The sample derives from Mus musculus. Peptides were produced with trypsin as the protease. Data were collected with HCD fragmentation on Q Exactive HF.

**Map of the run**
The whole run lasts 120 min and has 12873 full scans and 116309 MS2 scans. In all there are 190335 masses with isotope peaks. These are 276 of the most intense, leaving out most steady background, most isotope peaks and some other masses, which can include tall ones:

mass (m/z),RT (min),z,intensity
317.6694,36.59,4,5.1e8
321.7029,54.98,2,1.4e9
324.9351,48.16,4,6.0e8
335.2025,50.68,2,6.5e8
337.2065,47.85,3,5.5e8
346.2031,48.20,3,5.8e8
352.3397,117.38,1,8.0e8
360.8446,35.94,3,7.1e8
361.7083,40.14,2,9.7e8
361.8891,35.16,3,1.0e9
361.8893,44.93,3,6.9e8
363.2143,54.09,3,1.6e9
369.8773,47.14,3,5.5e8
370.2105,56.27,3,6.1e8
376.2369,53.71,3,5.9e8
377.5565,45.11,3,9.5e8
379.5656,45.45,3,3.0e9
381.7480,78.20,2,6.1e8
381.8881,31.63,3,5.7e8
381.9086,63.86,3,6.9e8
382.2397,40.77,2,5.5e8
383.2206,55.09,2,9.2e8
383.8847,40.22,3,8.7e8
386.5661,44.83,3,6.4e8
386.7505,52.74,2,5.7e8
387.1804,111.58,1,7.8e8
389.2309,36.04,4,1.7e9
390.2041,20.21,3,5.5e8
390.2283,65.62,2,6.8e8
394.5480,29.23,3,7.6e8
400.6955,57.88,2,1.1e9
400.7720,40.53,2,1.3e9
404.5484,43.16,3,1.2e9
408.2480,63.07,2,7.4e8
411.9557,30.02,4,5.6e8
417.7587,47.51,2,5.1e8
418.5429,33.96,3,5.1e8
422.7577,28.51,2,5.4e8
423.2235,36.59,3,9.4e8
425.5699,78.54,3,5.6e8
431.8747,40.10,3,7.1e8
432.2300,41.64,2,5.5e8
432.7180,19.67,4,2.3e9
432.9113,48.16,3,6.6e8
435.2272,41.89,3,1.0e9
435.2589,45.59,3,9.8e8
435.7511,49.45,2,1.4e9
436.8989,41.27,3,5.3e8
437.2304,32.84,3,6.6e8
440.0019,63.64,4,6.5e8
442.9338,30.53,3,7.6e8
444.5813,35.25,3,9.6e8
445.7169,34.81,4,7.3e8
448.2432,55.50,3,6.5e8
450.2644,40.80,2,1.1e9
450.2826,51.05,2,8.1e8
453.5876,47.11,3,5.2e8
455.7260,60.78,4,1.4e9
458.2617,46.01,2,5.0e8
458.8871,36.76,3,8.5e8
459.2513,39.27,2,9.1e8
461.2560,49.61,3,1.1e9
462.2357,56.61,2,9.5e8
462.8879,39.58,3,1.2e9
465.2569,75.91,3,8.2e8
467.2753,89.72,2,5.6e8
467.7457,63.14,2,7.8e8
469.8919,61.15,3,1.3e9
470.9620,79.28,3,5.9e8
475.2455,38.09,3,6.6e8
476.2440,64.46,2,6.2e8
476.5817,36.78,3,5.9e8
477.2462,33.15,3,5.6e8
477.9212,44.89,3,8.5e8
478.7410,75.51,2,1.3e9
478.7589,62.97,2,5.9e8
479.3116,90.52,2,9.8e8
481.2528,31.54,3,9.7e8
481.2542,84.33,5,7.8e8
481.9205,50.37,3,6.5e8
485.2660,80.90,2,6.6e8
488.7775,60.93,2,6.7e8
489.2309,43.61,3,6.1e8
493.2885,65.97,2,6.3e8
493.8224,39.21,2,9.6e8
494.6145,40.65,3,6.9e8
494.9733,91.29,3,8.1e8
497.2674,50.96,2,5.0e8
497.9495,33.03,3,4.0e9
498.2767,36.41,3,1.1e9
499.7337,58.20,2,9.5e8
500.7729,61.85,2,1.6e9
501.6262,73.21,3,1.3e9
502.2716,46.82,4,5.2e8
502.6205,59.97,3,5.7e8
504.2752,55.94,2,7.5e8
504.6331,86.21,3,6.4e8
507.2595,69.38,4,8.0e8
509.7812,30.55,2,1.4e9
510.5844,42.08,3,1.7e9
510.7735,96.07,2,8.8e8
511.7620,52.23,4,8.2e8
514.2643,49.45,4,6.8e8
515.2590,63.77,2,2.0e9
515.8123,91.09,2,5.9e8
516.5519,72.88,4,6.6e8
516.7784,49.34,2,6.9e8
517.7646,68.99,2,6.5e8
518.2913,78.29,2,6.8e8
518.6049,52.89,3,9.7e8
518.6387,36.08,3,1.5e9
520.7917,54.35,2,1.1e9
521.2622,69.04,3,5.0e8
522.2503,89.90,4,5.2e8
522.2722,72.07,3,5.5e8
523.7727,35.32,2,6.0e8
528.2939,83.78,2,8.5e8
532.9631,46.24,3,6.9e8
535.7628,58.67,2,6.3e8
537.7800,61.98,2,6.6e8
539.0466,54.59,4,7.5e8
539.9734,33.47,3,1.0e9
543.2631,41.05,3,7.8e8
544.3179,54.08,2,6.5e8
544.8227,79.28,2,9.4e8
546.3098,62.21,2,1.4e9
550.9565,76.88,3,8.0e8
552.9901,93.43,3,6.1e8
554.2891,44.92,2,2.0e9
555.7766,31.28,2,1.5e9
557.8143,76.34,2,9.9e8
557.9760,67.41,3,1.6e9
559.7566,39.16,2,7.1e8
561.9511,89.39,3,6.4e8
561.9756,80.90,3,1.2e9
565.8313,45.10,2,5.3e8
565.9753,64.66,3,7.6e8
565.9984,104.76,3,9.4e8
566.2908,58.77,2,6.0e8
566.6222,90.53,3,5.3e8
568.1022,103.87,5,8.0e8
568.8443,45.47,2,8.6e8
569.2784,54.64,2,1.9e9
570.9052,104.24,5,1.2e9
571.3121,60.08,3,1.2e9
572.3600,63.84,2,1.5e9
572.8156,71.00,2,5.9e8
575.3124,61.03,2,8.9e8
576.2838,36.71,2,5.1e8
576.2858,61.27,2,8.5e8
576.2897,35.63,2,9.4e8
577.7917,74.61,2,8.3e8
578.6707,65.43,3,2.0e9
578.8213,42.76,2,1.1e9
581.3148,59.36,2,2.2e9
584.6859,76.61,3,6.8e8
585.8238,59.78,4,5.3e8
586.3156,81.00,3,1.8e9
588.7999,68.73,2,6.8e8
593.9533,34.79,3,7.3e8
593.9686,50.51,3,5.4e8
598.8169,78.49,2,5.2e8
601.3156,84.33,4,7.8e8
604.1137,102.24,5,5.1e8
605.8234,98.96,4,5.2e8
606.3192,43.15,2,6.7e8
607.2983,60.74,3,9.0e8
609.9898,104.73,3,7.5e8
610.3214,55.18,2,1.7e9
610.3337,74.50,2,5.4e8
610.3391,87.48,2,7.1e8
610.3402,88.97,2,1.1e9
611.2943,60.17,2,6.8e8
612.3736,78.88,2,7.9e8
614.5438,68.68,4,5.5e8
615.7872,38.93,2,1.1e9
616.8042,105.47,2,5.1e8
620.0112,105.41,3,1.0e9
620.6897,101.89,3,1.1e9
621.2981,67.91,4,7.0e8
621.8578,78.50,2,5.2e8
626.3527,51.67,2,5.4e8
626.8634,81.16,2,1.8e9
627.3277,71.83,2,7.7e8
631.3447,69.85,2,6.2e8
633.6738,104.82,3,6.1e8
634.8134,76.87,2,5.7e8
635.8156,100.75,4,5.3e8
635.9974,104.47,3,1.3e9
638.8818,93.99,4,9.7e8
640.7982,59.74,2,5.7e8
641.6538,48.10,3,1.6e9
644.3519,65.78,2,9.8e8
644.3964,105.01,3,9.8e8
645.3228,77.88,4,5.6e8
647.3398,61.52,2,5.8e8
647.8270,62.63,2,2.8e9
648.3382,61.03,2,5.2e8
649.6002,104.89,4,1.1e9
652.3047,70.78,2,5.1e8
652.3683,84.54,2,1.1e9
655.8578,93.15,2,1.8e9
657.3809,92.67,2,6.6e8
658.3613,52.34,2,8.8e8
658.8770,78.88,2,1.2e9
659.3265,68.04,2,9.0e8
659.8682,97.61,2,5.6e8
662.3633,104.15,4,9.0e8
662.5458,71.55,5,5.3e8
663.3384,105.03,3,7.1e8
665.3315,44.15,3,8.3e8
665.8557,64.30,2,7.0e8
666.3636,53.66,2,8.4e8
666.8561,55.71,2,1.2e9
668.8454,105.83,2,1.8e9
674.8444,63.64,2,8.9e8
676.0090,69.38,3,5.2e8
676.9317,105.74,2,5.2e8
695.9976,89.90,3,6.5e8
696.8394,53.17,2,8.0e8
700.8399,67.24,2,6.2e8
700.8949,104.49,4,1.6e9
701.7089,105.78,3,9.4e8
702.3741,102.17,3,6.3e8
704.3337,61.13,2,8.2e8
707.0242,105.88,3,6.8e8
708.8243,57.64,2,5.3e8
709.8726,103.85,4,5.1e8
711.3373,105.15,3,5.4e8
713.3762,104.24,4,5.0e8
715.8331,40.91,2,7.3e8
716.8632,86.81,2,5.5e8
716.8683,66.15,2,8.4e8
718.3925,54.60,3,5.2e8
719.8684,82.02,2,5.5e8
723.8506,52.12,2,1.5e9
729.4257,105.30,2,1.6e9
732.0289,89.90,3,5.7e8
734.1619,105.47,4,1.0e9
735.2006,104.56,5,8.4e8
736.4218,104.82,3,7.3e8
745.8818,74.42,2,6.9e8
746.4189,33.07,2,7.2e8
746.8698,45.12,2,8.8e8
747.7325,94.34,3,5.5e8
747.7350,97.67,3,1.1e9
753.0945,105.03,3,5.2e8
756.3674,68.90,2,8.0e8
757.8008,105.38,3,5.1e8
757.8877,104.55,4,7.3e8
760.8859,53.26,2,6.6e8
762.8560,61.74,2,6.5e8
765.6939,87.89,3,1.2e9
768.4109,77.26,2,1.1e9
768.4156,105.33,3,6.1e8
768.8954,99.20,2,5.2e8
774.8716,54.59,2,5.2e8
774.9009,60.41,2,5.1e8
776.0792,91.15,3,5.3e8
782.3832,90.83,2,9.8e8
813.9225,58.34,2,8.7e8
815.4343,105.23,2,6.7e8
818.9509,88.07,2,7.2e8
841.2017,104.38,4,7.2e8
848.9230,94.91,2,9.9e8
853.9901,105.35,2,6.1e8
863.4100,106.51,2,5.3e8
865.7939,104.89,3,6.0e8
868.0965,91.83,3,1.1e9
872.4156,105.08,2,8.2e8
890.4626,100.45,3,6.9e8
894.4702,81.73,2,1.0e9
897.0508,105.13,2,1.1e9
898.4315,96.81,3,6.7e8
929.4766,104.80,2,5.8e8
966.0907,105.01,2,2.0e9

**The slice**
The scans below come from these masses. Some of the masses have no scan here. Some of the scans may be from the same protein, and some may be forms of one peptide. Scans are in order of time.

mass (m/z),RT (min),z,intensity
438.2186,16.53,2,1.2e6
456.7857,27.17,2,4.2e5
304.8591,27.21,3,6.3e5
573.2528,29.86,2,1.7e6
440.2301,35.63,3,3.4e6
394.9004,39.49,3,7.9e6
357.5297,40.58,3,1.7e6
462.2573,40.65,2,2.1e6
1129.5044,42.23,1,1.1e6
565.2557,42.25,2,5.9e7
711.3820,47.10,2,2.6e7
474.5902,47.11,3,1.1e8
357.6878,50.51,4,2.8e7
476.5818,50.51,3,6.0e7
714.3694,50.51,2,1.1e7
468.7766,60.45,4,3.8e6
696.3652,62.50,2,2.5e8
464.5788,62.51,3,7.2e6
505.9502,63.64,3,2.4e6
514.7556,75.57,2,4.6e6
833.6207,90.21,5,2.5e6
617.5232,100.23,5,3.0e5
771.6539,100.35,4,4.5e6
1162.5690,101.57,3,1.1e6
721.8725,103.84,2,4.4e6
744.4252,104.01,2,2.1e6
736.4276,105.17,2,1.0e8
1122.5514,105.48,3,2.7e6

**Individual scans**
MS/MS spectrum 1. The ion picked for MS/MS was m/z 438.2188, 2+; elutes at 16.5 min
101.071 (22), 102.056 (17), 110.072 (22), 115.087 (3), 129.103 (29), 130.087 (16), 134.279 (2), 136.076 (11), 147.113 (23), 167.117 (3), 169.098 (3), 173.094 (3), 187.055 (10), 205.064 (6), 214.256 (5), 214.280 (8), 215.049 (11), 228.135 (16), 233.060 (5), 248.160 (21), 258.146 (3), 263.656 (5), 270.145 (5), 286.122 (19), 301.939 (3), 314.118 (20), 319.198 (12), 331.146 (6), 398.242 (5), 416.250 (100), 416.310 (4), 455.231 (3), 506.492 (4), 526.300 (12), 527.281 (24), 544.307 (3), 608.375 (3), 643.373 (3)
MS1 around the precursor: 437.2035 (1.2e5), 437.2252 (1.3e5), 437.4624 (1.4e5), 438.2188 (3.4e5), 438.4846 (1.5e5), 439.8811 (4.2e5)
Ions assigned: 147.11 y1, 248.16 y2, 319.20 y3, 416.25 y4, 544.31 y5, 643.37 y6, 233.06 b2, 129.10 y1-H2O, 130.09 y1-NH3, 398.24 y4-H2O, 526.30 y5-H2O, 527.28 y5-NH3, 263.66 y5-H2O^2, 215.05 b2-H2O, 314.12 b3-H2O, 102.06 a1, 205.06 a2, 169.10 int(PA), 173.09 int(AT), 228.14 int(VQ), 270.15 int(PAT), 331.15 int(CVQ), 101.07 Q immonium
Ranked matches:
#1 ECVQPATK (0.99)
Protein: Sarcoplasmic/endoplasmic reticulum calcium ATPase 2 (Atp2a2, O55143)

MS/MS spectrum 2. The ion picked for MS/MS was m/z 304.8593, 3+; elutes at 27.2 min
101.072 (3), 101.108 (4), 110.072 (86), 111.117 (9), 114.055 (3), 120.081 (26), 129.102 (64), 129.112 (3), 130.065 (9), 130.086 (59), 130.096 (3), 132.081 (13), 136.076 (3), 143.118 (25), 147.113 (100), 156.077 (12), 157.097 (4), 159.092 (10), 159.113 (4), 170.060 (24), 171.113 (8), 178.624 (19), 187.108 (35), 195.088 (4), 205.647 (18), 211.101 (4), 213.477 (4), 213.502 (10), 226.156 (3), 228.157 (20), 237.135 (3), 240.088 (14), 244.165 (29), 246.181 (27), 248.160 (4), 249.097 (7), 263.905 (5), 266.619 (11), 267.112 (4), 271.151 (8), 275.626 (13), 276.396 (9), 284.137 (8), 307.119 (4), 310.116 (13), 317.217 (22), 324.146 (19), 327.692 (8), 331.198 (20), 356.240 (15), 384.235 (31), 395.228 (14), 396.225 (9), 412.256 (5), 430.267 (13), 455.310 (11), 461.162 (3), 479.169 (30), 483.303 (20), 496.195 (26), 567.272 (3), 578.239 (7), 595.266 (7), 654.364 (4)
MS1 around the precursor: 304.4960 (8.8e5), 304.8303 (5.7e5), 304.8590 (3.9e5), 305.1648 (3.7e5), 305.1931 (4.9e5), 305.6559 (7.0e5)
Ions assigned: 147.11 y1, 244.17 y2, 331.20 y3, 430.27 y4, 271.15 b3, 384.24 b4, 483.30 b5, 129.10 y1-H2O, 130.09 y1-NH3, 226.16 y2-H2O, 157.10 y3-H2O^2, 412.26 y4-H2O, 356.24 a4, 455.31 a5, 101.11 K immonium, 129.11 R immonium
Ranked matches:
#1 GRGLVVSPK (0.99)
Protein: Thioredoxin-like protein 4A (Txnl4a, P83877)

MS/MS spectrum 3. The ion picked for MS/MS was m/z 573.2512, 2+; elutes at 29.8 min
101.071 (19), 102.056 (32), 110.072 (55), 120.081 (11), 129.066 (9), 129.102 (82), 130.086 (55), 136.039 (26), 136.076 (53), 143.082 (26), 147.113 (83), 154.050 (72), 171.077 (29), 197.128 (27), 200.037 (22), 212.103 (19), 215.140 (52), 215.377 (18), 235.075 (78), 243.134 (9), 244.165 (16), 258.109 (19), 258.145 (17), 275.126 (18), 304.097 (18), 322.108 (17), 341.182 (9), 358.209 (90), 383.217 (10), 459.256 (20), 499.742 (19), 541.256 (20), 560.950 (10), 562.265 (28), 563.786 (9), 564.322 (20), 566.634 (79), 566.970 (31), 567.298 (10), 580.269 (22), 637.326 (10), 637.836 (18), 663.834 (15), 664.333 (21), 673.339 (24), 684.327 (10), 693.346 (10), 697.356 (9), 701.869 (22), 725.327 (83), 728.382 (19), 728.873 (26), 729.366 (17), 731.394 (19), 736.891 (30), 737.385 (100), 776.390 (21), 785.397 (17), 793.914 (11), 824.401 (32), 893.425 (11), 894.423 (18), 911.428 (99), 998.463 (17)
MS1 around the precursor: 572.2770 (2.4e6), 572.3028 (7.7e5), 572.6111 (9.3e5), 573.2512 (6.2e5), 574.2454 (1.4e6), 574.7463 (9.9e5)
Ions assigned: 147.11 y1, 358.21 y3, 459.26 y4, 562.27 y5, 725.33 y6, 824.40 y7, 911.43 y8, 235.08 b2, 322.11 b3, 129.10 y1-H2O, 130.09 y1-NH3, 341.18 y3-NH3, 893.43 y8-H2O, 171.08 b2-CH4SO, 258.11 b3-CH4SO, 304.10 b3-H2O, 541.26 p-CH4SO^2, 136.08 Y immonium
Ranked matches:
#1 SM(+15.99)SVYCTPNK (0.99)
Protein: Sarcoplasmic/endoplasmic reticulum calcium ATPase 2 (Atp2a2, O55143)

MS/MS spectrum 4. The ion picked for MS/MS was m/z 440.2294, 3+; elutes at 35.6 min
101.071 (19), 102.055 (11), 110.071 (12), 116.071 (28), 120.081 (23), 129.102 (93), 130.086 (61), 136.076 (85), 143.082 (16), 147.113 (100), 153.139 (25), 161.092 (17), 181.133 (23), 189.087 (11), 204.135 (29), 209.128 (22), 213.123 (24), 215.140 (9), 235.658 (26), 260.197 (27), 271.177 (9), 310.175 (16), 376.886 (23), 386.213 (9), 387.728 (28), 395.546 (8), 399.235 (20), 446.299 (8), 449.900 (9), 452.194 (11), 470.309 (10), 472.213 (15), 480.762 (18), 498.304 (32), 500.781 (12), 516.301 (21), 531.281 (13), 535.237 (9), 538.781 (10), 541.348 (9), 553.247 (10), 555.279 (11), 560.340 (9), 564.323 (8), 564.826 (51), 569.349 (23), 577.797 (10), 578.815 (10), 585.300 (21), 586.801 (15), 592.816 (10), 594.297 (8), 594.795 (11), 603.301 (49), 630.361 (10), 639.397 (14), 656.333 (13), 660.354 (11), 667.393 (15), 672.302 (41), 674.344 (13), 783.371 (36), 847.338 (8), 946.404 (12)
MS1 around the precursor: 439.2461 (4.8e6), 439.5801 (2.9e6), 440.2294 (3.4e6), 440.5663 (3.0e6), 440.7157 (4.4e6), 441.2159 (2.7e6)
Ions assigned: 147.11 y1, 260.20 y2, 446.30 y4, 560.34 y5, 538.78 y10^2, 603.30 y11^2, 399.24 b3, 585.30 b5, 656.33 b6, 129.10 y1-H2O, 130.09 y1-NH3, 594.30 y11-H2O^2, 215.14 a2, 472.21 int(ERAN(+0.98)), 102.06 E immonium, 594.80 y11-H2O^2+i
Ranked matches:
#1 IERAN(+0.98)ACNSVIK (0.90)
Protein: Sarcoplasmic/endoplasmic reticulum calcium ATPase 2 (Atp2a2, O55143)

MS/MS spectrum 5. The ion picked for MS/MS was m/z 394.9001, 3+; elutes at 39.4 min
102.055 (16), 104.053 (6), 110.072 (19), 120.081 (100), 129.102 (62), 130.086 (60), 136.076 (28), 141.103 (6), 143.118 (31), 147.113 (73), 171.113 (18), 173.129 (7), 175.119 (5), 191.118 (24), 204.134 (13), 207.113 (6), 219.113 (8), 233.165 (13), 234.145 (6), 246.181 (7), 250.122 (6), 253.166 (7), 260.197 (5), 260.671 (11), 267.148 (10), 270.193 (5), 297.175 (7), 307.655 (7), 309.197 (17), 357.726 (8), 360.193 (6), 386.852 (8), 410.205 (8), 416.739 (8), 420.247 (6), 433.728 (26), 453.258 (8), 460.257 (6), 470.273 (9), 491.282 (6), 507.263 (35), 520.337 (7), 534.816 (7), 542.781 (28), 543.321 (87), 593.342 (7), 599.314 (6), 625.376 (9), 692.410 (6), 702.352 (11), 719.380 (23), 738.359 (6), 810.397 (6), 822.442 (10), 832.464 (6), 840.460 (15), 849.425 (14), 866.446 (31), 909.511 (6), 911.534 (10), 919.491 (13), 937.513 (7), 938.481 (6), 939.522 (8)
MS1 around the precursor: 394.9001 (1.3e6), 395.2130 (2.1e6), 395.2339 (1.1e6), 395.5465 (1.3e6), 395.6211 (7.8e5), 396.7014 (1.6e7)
Ions assigned: 147.11 y1, 246.18 y2, 420.25 y4, 491.28 y5, 416.74 y8^2, 543.32 y10^2, 593.34 b5, 297.18 b5^2, 692.41 b6, 937.51 b9, 129.10 y1-H2O, 130.09 y1-NH3, 919.49 b9-H2O, 460.26 b9-H2O^2, 909.51 a9, 102.06 E immonium
Ranked matches:
#1 PPRIEVASSVK (0.99)
Protein: Sarcoplasmic/endoplasmic reticulum calcium ATPase 2 (Atp2a2, O55143)

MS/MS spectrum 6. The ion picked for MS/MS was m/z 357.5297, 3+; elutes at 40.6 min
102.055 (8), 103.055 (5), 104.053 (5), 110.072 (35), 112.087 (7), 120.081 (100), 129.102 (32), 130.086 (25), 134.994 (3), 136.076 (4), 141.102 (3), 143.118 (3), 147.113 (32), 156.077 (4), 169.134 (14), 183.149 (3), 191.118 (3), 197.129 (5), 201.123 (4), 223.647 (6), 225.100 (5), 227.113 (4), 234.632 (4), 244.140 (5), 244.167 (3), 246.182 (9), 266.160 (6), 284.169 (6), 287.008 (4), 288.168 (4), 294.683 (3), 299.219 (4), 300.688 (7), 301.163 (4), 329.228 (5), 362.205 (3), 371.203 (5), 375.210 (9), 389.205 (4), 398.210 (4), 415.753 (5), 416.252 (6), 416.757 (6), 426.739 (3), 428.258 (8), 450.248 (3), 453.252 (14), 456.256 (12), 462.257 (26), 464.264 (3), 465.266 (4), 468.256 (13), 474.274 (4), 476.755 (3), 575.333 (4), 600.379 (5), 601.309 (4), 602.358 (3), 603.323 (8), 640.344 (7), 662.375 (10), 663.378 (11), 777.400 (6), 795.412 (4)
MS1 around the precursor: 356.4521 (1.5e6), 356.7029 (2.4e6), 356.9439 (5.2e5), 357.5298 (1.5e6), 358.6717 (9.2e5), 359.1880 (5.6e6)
Ions assigned: 147.11 y1, 284.17 y2, 371.20 y3, 468.26 y4, 234.63 y4^2, 426.74 y7^2, 462.26 y8^2, 375.21 b3, 603.32 b5, 129.10 y1-H2O, 130.09 y1-NH3, 266.16 y2-H2O, 450.25 y4-H2O, 453.25 y8-H2O^2, 191.12 a2, 575.33 a5, 225.10 int(SH), 456.26 int(ARVE), 102.06 E immonium, 110.07 H immonium, 112.09 R-NH3 immonium, 120.08 F immonium
Ranked matches:
#1 FARVEPSHK (0.99)
Protein: Sarcoplasmic/endoplasmic reticulum calcium ATPase 2 (Atp2a2, O55143) (or a close relative)

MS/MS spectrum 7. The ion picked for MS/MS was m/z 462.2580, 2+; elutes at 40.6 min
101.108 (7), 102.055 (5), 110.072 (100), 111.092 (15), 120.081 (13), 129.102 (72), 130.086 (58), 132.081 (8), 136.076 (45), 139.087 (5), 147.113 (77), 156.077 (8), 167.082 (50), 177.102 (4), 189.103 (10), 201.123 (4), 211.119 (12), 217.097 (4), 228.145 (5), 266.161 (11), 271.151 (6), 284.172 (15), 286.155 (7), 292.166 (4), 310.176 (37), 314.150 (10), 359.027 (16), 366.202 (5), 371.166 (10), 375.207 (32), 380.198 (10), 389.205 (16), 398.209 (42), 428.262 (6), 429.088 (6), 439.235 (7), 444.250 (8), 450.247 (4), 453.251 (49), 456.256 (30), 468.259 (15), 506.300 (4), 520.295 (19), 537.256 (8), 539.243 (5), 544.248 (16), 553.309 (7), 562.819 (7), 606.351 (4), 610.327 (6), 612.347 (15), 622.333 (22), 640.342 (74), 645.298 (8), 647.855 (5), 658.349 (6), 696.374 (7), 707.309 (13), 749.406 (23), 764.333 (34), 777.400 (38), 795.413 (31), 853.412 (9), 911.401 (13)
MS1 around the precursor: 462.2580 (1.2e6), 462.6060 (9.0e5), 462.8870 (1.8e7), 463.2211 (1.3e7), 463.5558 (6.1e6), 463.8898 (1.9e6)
Against scan 6, this peptide measures about 147.07 Da lighter. Shared peaks include that scan's y1, y2 and y4. Shifted by that mass: that scan's b3 to 228.15 (b2 here), b5 to 456.26 (b4 here).
Ions assigned: 147.11 y1, 284.17 y2, 468.26 y4, 696.37 y6, 228.15 b2, 456.26 b4, 553.31 b5, 640.34 b6, 777.40 b7, 389.21 b7^2, 129.10 y1-H2O, 130.09 y1-NH3, 266.16 y2-H2O, 450.25 y4-H2O, 211.12 b2-NH3, 439.24 b4-NH3, 622.33 b6-H2O, 380.20 b7-H2O^2, 428.26 a4, 612.35 a6, 749.41 a7, 453.25 p-H2O^2, 101.11 K immonium, 102.06 E immonium, 110.07 H immonium
Ranked matches:
#1 ARVEPSHK (0.98)
Protein: Sarcoplasmic/endoplasmic reticulum calcium ATPase 2 (Atp2a2, O55143) (or a close relative)

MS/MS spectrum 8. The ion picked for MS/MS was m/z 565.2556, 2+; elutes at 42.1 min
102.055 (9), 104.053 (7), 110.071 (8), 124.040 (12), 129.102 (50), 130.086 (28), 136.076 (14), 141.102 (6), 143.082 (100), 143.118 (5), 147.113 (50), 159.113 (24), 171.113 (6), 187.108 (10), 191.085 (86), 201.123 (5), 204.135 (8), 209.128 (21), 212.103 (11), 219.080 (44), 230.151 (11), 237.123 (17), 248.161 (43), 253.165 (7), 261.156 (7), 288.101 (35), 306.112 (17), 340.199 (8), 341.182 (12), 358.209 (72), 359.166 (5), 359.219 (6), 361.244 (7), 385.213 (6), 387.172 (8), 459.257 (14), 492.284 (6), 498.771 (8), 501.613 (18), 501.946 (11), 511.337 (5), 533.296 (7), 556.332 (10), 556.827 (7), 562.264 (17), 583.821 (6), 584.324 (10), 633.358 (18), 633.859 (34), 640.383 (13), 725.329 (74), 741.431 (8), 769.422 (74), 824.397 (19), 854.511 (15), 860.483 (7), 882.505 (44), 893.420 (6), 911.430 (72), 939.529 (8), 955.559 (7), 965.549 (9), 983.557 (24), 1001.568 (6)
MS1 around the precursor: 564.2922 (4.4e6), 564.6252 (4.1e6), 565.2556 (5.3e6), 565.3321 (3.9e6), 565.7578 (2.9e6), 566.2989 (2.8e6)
Against scan 3, the neutral mass is about 15.99 Da lighter. The peaks in common include scan 3's y1, y3, y4, y5, y6, y7 and y8. Moved by the same mass: scan 3's b2 to 219.08, b3 to 306.11.
Ions assigned: 147.11 y1, 261.16 y2, 358.21 y3, 459.26 y4, 562.26 y5, 725.33 y6, 824.40 y7, 911.43 y8, 219.08 b2, 306.11 b3, 129.10 y1-H2O, 130.09 y1-NH3, 340.20 y3-H2O, 341.18 y3-NH3, 893.42 y8-H2O, 288.10 b3-H2O, 387.17 b4-H2O, 191.09 a2, 159.11 int(SV-CO), 187.11 int(SV), 212.10 int(PN), 104.05 M immonium, 136.08 Y immonium
Ranked matches:
#1 SMSVYCTPNK (0.99)
Protein: Sarcoplasmic/endoplasmic reticulum calcium ATPase 2 (Atp2a2, O55143)

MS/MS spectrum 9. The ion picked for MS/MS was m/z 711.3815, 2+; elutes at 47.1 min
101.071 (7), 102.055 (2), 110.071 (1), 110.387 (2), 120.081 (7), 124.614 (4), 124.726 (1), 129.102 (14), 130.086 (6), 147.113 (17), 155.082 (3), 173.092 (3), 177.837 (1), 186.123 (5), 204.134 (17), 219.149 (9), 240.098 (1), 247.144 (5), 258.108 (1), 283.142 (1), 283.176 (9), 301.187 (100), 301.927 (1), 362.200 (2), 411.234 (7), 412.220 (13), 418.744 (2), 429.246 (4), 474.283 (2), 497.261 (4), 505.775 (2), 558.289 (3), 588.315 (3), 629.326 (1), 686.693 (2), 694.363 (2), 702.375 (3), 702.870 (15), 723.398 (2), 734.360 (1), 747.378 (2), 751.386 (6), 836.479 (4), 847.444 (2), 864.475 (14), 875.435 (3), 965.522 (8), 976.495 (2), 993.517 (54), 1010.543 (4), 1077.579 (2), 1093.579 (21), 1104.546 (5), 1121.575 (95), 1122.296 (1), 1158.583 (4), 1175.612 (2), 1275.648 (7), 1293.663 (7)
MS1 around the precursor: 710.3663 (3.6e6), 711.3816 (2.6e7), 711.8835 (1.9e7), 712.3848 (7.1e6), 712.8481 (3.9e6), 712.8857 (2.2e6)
Ions assigned: 147.11 y1, 204.13 y2, 301.19 y3, 429.25 y4, 558.29 y5, 1175.61 y10, 247.14 b2, 474.28 b4, 751.39 b6, 864.48 b7, 993.52 b8, 497.26 b8^2, 1121.58 b9, 1275.65 b11, 129.10 y1-H2O, 130.09 y1-NH3, 186.12 y2-H2O, 283.18 y3-H2O, 411.23 y4-H2O, 412.22 y4-NH3, 1158.58 y10-NH3, 734.36 b6-NH3, 847.44 b7-NH3, 976.50 b8-NH3, 1104.55 b9-NH3, 629.33 b11-H2O^2, 219.15 a2, 723.40 a6, 836.48 a7, 965.52 a8, 1093.58 a9, 702.38 p-H2O^2, 702.87 p-NH3^2, 155.08 int(PG), 240.10 int(EQ-H2O), 258.11 int(EQ), 283.14 int(QPG), 101.07 Q immonium, 102.06 E immonium, 120.08 F immonium
Ranked matches:
#1 FVARNYLEQPGK (0.99)
Protein: Sarcoplasmic/endoplasmic reticulum calcium ATPase 2 (Atp2a2, O55143)

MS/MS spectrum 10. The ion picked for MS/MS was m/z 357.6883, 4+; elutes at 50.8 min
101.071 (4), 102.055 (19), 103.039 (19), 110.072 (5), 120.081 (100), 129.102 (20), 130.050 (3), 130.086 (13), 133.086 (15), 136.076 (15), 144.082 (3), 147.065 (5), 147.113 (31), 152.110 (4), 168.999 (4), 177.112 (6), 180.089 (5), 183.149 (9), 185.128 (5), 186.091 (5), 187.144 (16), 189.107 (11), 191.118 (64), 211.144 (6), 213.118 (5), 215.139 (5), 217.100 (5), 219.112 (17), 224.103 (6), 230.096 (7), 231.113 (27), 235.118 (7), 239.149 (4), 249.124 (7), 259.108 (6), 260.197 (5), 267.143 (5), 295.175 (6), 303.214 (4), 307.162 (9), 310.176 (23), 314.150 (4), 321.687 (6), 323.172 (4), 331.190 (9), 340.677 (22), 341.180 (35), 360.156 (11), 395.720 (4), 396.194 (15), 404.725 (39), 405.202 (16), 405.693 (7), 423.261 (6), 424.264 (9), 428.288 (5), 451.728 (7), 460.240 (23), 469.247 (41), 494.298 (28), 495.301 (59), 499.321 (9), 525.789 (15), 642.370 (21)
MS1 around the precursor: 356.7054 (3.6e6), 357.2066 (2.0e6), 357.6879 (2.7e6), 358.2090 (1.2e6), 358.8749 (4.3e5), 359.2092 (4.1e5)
Ions assigned: 147.11 y1, 303.21 y2, 152.11 y2^2, 331.19 y5^2, 404.73 y6^2, 469.25 y7^2, 525.79 y8^2, 129.10 y1-H2O, 130.09 y1-NH3, 395.72 y6-H2O^2, 460.24 y7-H2O^2, 259.11 b2-H2O, 360.16 b3-H2O, 102.06 a1, 249.12 a2, 120.08 F immonium
Ranked matches:
#1 EFTLEFSRDRK (0.99)
Protein: Sarcoplasmic/endoplasmic reticulum calcium ATPase 2 (Atp2a2, O55143) (or a close relative)

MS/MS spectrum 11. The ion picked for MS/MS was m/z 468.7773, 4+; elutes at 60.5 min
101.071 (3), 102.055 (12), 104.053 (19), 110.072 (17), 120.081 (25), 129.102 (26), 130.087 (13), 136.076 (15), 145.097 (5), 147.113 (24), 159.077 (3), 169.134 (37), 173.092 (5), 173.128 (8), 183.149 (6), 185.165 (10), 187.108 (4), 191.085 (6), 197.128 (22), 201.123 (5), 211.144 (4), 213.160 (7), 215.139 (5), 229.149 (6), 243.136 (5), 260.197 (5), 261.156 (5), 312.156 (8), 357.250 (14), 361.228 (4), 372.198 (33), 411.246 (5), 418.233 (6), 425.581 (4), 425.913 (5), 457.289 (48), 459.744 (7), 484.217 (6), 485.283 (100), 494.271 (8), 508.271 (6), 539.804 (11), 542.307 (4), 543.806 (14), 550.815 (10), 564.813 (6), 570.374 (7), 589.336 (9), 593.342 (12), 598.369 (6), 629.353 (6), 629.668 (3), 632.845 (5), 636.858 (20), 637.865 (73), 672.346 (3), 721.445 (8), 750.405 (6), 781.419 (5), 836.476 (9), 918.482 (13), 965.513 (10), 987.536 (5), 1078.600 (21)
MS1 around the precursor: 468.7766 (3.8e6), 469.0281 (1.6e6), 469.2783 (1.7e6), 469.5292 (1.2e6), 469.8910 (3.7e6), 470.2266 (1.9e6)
Ions assigned: 147.11 y1, 260.20 y2, 357.25 y3, 721.45 y6, 361.23 y6^2, 836.48 y7, 965.51 y8, 1078.60 y9, 539.80 y9^2, 589.34 y10^2, 637.87 y11^2, 425.58 y11^3, 372.20 b3, 485.28 b4, 598.37 b5, 129.10 y1-H2O, 130.09 y1-NH3, 629.35 y11-NH3^2, 457.29 a4, 570.37 a5, 169.13 int(PV-CO), 183.15 int(IP-CO), 185.17 int(VL-CO), 197.13 int(PV), 211.14 int(IP), 213.16 int(VL), 215.14 int(LE-CO), 243.14 int(LE), 102.06 E immonium, 110.07 H immonium, 425.91 y11^3+i
Ranked matches:
#1 RTNIIPVLEDARHPLK (0.99)
Protein: RNA 2'-O-methyltransferase FBLL1 (Fbll1, Q80WS3)

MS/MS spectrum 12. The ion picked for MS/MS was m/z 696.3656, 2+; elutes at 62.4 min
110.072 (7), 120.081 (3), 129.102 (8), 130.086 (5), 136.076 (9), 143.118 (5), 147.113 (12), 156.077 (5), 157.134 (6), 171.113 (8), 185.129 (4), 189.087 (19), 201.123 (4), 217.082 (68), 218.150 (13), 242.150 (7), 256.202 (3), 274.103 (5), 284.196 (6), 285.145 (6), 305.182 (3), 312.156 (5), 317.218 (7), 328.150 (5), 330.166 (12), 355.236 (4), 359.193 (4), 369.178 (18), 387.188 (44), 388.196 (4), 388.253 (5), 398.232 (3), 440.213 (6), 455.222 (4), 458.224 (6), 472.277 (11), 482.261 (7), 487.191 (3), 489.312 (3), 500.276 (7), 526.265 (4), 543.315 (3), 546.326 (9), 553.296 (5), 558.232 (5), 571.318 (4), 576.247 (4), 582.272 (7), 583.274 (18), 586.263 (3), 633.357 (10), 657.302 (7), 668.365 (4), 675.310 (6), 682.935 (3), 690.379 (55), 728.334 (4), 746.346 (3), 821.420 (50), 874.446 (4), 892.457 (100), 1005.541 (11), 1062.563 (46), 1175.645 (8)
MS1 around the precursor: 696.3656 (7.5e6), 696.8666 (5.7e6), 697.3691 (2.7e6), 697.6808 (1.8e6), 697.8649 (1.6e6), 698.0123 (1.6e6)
Ions assigned: 147.11 y1, 218.15 y2, 317.22 y3, 388.25 y4, 546.33 y6, 633.36 y7, 690.38 y8, 821.42 y9, 892.46 y10, 1005.54 y11, 1062.56 y12, 1175.65 y13, 217.08 b2, 330.17 b3, 387.19 b4, 500.28 b5, 129.10 y1-H2O, 130.09 y1-NH3, 201.12 y2-NH3, 472.28 y5-NH3, 874.45 y10-H2O, 312.16 b3-H2O, 369.18 b4-H2O, 482.26 b5-H2O, 553.30 b6-H2O, 189.09 a2, 359.19 a4, 143.12 int(IG-CO), 157.13 int(IA-CO), 171.11 int(IG), 185.13 int(IA), 242.15 int(GIA), 284.20 int(IGI), 355.24 int(IGIA)
Ranked matches:
#1 SEIGIAMGSGTAVAK (0.99)
Protein: Sarcoplasmic/endoplasmic reticulum calcium ATPase 2 (Atp2a2, O55143)

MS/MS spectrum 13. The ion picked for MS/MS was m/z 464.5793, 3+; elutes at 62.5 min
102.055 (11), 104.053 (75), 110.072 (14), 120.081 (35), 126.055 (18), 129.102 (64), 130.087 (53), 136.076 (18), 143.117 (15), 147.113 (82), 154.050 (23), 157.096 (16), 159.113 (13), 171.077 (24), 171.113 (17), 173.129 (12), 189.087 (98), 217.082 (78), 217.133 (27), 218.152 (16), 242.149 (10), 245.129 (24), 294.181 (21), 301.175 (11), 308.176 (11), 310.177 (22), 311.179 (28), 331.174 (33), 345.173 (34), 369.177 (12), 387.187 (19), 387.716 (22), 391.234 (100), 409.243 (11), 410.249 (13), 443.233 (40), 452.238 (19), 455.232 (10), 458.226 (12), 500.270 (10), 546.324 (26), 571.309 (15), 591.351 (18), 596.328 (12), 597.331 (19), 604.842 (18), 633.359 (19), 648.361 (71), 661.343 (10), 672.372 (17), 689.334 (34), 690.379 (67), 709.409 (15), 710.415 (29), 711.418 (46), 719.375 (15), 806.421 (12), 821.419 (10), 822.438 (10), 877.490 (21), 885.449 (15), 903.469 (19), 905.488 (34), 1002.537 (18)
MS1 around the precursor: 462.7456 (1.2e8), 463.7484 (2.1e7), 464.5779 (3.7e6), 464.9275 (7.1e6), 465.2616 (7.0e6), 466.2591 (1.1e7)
Same neutral mass as scan 12, at another charge and at about the same time. Shared peaks include scan 12's b4, b5, y1, y2, y6, y7, y8 and y9.
Ions assigned: 147.11 y1, 218.15 y2, 159.11 y3^2, 546.32 y6, 633.36 y7, 690.38 y8, 821.42 y9, 217.08 b2, 387.19 b4, 500.27 b5, 571.31 b6, 129.10 y1-H2O, 130.09 y1-NH3, 308.18 y7-H2O^2, 672.37 y8-H2O, 369.18 b4-H2O, 189.09 a2, 242.15 int(GIA), 102.06 E immonium, 104.05 M immonium
Ranked matches:
#1 SEIGIAMGSGTAVAK (0.99)
Protein: Sarcoplasmic/endoplasmic reticulum calcium ATPase 2 (Atp2a2, O55143)

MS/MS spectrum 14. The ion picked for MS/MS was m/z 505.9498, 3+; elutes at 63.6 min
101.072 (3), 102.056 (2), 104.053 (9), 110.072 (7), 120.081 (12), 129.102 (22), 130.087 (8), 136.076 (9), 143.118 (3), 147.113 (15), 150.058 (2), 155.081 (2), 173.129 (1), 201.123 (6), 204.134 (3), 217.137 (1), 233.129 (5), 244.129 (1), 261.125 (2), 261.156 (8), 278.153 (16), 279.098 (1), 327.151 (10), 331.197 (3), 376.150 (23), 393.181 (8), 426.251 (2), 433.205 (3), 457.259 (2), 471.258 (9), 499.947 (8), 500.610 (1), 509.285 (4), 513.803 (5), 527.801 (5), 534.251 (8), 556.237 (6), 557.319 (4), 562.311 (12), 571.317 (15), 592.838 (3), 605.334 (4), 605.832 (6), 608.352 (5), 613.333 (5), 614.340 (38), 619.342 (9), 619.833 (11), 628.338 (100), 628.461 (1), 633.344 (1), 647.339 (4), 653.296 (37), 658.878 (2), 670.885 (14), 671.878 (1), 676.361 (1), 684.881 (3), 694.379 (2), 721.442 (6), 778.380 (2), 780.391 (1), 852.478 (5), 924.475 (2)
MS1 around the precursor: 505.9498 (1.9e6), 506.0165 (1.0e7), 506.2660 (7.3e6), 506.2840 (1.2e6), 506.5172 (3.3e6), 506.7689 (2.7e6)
Ions assigned: 147.11 y1, 261.16 y2, 433.21 y4, 534.25 y5, 647.34 y6, 778.38 y7, 658.88 y12^2, 694.38 y13^2, 628.34 b12^2, 129.10 y1-H2O, 130.09 y1-NH3, 244.13 y2-NH3, 509.29 b5-NH3, 608.35 b6-NH3, 721.44 b7-NH3, 852.48 b8-NH3, 426.25 b8-H2O^2, 562.31 b11-NH3^2, 619.34 b12-H2O^2, 619.83 b12-NH3^2, 676.36 b13-H2O^2, 101.07 a1, 499.95 p-H2O^3, 104.05 M immonium
Ranked matches:
#1 QAGIRVIMITGDNK (0.99)
Protein: Sarcoplasmic/endoplasmic reticulum calcium ATPase 2 (Atp2a2, O55143)

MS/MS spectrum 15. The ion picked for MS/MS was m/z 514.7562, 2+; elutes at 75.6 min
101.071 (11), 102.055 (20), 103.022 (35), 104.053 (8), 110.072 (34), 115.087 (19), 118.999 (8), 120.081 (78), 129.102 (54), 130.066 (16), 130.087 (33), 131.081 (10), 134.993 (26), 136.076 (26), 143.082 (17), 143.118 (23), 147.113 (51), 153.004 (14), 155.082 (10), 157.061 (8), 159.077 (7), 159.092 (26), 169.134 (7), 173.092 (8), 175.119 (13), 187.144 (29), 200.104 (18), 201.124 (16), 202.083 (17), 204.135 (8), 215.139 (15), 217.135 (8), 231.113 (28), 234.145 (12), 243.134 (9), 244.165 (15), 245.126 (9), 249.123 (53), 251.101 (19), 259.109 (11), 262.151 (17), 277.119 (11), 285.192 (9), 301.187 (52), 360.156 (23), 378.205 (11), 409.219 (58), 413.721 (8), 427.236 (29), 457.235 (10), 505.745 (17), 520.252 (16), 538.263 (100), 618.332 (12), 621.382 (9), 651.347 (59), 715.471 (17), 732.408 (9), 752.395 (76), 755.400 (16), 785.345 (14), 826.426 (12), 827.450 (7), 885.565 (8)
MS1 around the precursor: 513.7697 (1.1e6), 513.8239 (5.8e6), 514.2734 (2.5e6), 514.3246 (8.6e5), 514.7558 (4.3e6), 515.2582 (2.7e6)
Ions assigned: 175.12 y1, 262.15 y2, 409.22 y3, 538.26 y4, 651.35 y5, 752.40 y6, 277.12 b2, 245.13 y2-NH3, 520.25 y4-H2O, 259.11 b2-H2O, 360.16 b3-H2O, 102.06 a1, 249.12 a2, 120.08 F immonium
Ranked matches:
#1 EFTLEFSR (0.99)
Protein: Sarcoplasmic/endoplasmic reticulum calcium ATPase 2 (Atp2a2, O55143) (or a close relative)

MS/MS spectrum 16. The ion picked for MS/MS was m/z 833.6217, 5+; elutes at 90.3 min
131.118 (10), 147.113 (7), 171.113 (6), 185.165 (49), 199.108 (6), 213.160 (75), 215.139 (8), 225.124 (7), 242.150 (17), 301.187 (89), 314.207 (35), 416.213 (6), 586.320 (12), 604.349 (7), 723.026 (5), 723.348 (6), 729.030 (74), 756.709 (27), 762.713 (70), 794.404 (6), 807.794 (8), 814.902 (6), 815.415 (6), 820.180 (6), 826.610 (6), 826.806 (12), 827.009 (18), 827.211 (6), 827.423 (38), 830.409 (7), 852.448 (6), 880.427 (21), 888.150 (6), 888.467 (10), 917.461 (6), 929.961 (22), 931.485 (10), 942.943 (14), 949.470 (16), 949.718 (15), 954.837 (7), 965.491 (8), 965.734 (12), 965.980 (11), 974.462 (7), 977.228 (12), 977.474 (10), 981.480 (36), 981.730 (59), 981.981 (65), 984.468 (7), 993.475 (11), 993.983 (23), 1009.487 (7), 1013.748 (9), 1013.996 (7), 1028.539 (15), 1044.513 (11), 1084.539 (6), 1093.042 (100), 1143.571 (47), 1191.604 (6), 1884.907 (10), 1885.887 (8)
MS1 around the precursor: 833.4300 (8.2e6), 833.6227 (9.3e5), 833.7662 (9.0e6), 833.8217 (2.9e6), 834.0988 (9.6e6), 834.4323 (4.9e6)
Ions assigned: none made
Ranked matches: not identified
A peptide near this m/z would explain some peaks: VLTPTQVMNRPSSISWDGLDPGK, 3+, precursor 833.43. Ions: 147.11 y1, 213.16 b2, 301.19 y3, 314.21 b3, 416.21 y4, 586.32 y6, 974.46 y9

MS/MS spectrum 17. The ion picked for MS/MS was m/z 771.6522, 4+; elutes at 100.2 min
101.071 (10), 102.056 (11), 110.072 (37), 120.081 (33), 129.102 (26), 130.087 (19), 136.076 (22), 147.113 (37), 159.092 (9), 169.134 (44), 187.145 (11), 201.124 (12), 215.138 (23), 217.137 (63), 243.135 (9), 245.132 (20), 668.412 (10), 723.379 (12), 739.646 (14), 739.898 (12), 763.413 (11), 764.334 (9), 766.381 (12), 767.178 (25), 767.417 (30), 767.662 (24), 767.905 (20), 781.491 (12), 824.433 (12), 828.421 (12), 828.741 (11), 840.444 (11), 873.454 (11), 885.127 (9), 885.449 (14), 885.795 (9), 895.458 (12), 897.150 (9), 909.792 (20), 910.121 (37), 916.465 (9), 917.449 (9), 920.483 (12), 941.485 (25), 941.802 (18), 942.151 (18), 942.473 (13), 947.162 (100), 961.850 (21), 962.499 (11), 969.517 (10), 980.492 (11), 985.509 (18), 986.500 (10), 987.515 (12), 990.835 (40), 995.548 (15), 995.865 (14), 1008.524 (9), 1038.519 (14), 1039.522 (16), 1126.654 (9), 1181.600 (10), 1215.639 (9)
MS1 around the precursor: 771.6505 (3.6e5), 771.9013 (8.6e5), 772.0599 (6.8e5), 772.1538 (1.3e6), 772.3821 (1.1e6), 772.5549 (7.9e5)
Ions assigned: 147.11 y1, 723.38 y6, 824.43 y7, 895.46 y8, 885.13 y24^3, 947.16 y26^3, 990.84 y27^3, 245.13 b2, 1038.52 b19^2, 909.79 b25^3, 942.15 b26^3, 129.10 y1-H2O, 130.09 y1-NH3, 217.14 a2, 102.06 E immonium, 110.07 H immonium, 159.09 W immonium, 910.12 b25^3+i
Ranked matches:
#1 IMSVIREWGSGSDTLRCLALATHDNPLK (0.90)
Protein: Sarcoplasmic/endoplasmic reticulum calcium ATPase 2 (Atp2a2, O55143)

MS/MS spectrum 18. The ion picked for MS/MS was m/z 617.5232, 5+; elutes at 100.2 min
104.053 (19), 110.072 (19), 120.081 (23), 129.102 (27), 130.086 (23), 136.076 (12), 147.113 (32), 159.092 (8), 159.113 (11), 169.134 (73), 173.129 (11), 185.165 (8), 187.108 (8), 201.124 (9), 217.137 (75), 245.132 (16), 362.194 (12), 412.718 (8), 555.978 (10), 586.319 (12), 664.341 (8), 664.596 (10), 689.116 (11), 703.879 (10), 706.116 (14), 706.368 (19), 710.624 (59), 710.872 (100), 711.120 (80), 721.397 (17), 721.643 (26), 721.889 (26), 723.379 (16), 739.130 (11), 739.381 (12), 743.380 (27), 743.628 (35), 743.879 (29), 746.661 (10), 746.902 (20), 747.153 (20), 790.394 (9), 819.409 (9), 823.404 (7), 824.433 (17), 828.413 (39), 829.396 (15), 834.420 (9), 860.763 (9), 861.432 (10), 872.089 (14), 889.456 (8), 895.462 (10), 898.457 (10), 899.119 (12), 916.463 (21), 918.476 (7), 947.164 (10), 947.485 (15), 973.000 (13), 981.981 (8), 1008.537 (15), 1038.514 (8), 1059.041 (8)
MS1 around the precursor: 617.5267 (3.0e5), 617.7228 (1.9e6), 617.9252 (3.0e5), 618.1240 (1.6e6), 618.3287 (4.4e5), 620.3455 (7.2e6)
The same neutral mass as scan 17, at another charge and at about the same time. Recurring here: scan 17's b2, b19^2, y1, y6, y7, y8 and y26^3.
Ions assigned: 147.11 y1, 586.32 y5, 723.38 y6, 362.19 y6^2, 824.43 y7, 412.72 y7^2, 895.46 y8, 1008.54 y9, 555.98 y15^3, 947.16 y26^3, 245.13 b2, 1038.51 b19^2, 129.10 y1-H2O, 130.09 y1-NH3, 217.14 a2, 104.05 M immonium, 110.07 H immonium, 159.09 W immonium
Ranked matches:
#1 IMSVIREWGSGSDTLRCLALATHDNPLK (0.90)
Protein: Sarcoplasmic/endoplasmic reticulum calcium ATPase 2 (Atp2a2, O55143)

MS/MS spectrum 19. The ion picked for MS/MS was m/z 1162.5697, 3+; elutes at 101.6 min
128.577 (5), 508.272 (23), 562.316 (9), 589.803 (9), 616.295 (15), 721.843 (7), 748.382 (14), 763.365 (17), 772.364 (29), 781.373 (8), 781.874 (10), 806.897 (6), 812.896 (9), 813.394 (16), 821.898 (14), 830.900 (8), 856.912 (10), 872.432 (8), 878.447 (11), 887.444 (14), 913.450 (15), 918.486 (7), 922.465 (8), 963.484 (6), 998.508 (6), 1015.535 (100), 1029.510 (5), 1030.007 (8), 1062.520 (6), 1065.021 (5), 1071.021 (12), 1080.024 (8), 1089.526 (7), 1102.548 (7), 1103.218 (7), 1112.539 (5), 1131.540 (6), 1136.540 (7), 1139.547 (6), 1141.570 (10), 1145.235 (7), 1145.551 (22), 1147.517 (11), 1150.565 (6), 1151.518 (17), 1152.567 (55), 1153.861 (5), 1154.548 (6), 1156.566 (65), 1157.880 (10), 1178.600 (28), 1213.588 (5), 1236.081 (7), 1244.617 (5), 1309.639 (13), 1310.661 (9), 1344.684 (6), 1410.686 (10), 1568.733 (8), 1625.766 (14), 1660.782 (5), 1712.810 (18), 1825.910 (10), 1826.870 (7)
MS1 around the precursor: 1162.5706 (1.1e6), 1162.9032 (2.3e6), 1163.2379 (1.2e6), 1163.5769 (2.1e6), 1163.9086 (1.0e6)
Ions assigned: none made
Ranked matches: no confident match

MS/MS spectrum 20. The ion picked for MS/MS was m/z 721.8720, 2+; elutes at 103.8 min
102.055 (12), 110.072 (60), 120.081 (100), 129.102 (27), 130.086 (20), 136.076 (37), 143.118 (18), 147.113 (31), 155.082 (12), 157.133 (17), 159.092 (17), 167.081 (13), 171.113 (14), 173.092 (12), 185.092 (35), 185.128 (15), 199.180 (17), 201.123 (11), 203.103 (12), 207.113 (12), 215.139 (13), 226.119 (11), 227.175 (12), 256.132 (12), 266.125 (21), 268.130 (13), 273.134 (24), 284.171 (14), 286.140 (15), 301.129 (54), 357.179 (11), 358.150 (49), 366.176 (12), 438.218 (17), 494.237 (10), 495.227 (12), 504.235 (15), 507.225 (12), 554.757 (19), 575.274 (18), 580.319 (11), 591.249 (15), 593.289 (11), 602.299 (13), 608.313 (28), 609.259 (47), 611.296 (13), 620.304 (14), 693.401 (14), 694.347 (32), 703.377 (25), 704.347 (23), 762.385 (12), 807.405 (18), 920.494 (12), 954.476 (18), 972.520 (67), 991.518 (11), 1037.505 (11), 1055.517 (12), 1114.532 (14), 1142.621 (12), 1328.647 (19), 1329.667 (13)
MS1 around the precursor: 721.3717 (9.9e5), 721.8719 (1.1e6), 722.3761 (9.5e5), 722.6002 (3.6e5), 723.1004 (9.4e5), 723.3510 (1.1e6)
Ions assigned: 147.11 y1, 507.23 y4, 620.30 y5, 762.39 y7, 972.52 y9, 1142.62 y11, 301.13 b2, 358.15 b3, 129.10 y1-H2O, 130.09 y1-NH3, 602.30 y5-H2O, 273.13 a2, 159.09 W immonium
Ranked matches:
#1 NWGLPIAAINDMK (0.90)
Protein: Mitochondrial pyruvate carrier 1 (Mpc1, P63030)

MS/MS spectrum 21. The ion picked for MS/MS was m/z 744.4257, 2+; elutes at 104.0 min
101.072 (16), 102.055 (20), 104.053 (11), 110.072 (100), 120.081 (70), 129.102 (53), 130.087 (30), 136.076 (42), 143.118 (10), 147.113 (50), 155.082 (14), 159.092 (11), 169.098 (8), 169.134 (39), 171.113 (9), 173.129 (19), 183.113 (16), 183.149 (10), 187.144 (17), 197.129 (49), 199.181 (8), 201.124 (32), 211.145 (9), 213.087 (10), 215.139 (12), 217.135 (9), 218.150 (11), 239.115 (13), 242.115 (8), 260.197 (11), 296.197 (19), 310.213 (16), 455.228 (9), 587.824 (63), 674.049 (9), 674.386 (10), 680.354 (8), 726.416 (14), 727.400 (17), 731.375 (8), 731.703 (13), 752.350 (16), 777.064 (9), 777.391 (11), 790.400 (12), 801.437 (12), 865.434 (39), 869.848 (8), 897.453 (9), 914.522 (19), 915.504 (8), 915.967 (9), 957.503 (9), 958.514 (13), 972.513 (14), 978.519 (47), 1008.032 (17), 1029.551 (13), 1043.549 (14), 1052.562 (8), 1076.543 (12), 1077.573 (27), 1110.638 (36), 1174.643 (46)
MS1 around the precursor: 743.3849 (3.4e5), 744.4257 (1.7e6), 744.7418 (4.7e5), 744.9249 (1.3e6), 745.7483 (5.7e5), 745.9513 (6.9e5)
Ions assigned: 147.11 y1, 260.20 y2, 752.35 y6, 865.43 y7, 978.52 y8, 1174.64 y10, 587.82 y10^2, 201.12 b2, 129.10 y1-H2O, 130.09 y1-NH3, 801.44 y7-CH4SO, 914.52 y8-CH4SO, 1110.64 y10-CH4SO, 183.11 b2-H2O, 296.20 b3-H2O, 173.13 a2, 310.21 int(LPV), 102.06 E immonium, 104.05 M immonium
Ranked matches:
#1 ISLPVILM(+15.99)DETLK (0.99)
Protein: Sarcoplasmic/endoplasmic reticulum calcium ATPase 2 (Atp2a2, O55143)

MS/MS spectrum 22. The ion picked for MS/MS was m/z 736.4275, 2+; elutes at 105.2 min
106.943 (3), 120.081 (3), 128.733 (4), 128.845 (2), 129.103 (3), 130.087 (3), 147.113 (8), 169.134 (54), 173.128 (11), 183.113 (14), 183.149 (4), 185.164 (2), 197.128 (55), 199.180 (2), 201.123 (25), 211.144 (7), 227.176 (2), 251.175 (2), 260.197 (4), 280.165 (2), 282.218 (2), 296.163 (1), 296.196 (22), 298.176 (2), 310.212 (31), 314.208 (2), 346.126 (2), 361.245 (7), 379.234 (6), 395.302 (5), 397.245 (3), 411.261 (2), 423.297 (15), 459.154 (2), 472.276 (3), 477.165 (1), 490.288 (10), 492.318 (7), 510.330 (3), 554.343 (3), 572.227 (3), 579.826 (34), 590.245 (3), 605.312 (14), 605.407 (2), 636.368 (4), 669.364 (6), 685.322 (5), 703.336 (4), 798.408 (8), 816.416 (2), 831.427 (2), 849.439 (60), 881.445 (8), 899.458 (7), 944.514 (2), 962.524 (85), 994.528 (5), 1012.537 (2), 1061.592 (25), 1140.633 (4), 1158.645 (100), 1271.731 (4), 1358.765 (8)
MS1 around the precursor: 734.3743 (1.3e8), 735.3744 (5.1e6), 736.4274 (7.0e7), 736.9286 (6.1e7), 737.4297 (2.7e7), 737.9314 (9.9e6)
Compared with scan 21, the neutral mass is about 16.00 Da lighter. Recurring here: that scan's b2, y1 and y2. Shifted by that mass, divided by the ion's charge: scan 21's y7 to 849.44, y8 to 962.52, y10 to 1158.65, y10^2 to 579.83.
Ions assigned: 147.11 y1, 260.20 y2, 361.25 y3, 490.29 y4, 605.31 y5, 849.44 y7, 962.52 y8, 1061.59 y9, 1158.65 y10, 579.83 y10^2, 1271.73 y11, 636.37 y11^2, 1358.77 y12, 201.12 b2, 314.21 b3, 411.26 b4, 510.33 b5, 129.10 y1-H2O, 130.09 y1-NH3, 472.28 y4-H2O, 831.43 y7-H2O, 944.51 y8-H2O, 1140.63 y10-H2O, 183.11 b2-H2O, 296.20 b3-H2O, 492.32 b5-H2O, 605.41 b6-H2O, 173.13 a2, 169.13 int(PV-CO), 183.15 int(LP-CO), 197.13 int(PV), 199.18 int(IL-CO), 211.14 int(LP), 227.18 int(IL), 280.17 int(SLP-H2O), 298.18 int(SLP), 310.21 int(LPV), 346.13 int(DET), 397.25 int(SLPV), 423.30 int(LPVI), 477.17 int(MDET), 669.36 int(PVILMD)
Ranked matches:
#1 ISLPVILMDETLK (0.99)
Protein: Sarcoplasmic/endoplasmic reticulum calcium ATPase 2 (Atp2a2, O55143)

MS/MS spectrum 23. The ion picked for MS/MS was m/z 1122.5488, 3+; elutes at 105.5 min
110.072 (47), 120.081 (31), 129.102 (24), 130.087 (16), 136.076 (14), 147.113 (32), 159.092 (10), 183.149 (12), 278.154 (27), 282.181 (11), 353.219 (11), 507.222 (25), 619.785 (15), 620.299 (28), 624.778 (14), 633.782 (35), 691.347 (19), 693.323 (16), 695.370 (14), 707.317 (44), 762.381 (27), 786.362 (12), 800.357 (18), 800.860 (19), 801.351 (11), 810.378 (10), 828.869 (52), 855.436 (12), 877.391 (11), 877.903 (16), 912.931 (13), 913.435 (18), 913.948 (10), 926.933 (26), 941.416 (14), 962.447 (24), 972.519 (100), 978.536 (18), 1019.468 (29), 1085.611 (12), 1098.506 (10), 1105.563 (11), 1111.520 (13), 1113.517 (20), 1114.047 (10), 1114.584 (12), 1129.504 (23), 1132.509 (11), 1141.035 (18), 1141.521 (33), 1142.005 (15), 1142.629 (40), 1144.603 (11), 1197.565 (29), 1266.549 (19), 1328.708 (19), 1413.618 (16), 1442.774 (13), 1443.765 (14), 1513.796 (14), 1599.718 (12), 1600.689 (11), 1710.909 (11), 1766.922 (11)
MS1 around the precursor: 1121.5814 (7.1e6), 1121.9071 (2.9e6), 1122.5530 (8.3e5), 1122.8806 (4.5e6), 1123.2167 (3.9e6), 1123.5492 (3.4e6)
Relative to scan 20, this peptide measures about 1922.90 Da heavier. Shared peaks include that scan's y1, y4, y5, y7, y9 and y11.
Ions assigned: 147.11 y1, 278.15 y2, 507.22 y4, 620.30 y5, 691.35 y6, 762.38 y7, 972.52 y9, 1085.61 y10, 1142.63 y11, 1328.71 y12, 1442.77 y13, 1513.80 y14, 1766.92 y17, 810.38 b6, 941.42 b7, 1129.50 b9, 1266.55 b10, 633.78 b10^2, 1413.62 b11, 707.32 b11^2, 1599.72 b12, 800.36 b12^2, 828.87 b13^2, 877.39 b14^2, 926.93 b15^2, 962.45 b16^2, 1019.47 b17^2, 1141.04 b19^2, 1197.57 b20^2, 129.10 y1-H2O, 130.09 y1-NH3, 624.78 b10-H2O^2, 1132.51 b19-NH3^2, 282.18 int(PIA), 353.22 int(PIAA), 110.07 H immonium, 120.08 F immonium, 136.08 Y immonium, 159.09 W immonium, 800.86 b12^2+i
Ranked matches:
#1 DFRDYLMSTHFWGPVANWGLPIAAINDMK (0.99)
Protein: Mitochondrial pyruvate carrier 1 (Mpc1, P63030)

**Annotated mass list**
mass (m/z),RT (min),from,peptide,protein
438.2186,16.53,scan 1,ECVQPATK,Atp2a2
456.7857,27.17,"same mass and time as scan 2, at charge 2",GRGLVVSPK,Txnl4a
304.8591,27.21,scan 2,GRGLVVSPK,Txnl4a
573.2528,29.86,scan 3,SM(+15.99)SVYCTPNK,Atp2a2
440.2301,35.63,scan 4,IERAN(+0.98)ACNSVIK,Atp2a2
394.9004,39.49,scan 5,PPRIEVASSVK,Atp2a2
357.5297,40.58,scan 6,FARVEPSHK,Atp2a2 (or a close relative)
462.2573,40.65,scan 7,ARVEPSHK,Atp2a2 (or a close relative)
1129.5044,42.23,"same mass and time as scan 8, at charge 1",SMSVYCTPNK,Atp2a2
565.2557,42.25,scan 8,SMSVYCTPNK,Atp2a2
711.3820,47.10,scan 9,FVARNYLEQPGK,Atp2a2
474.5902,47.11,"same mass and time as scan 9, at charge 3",FVARNYLEQPGK,Atp2a2
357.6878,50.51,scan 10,EFTLEFSRDRK,Atp2a2 (or a close relative)
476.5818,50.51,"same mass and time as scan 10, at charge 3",EFTLEFSRDRK,Atp2a2 (or a close relative)
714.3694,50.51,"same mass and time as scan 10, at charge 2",EFTLEFSRDRK,Atp2a2 (or a close relative)
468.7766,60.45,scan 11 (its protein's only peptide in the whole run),RTNIIPVLEDARHPLK,Fbll1 (rests on one peptide)
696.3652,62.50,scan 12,SEIGIAMGSGTAVAK,Atp2a2
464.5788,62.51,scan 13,SEIGIAMGSGTAVAK,Atp2a2
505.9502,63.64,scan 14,QAGIRVIMITGDNK,Atp2a2
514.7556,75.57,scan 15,EFTLEFSR,Atp2a2 (or a close relative)
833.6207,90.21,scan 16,unknown,-
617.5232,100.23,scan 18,IMSVIREWGSGSDTLRCLALATHDNPLK,Atp2a2
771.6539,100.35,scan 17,IMSVIREWGSGSDTLRCLALATHDNPLK,Atp2a2
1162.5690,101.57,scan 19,unknown,-
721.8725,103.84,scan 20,NWGLPIAAINDMK,Mpc1
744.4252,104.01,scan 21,ISLPVILM(+15.99)DETLK,Atp2a2
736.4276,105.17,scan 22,ISLPVILMDETLK,Atp2a2
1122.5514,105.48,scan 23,DFRDYLMSTHFWGPVANWGLPIAAINDMK,Mpc1

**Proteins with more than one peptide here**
- Scans 1, 3, 4, 5, 6, 7, 8, 9, 10, 12, 13, 14, 15, 17, 18, 21 and 22: 13 peptides of Sarcoplasmic/endoplasmic reticulum calcium ATPase 2 (Atp2a2, O55143). These scans cover residues 465-476, 482-502, 544-571, 601-611, 615-628, 675-683, 713-727 and 972-1004 of its 1044 residues. 4 of the peptides could also come from a close relative.
- Scans 20 and 23: 2 peptides of Mitochondrial pyruvate carrier 1 (Mpc1, P63030). These scans cover residues 17-45 of its 109 residues.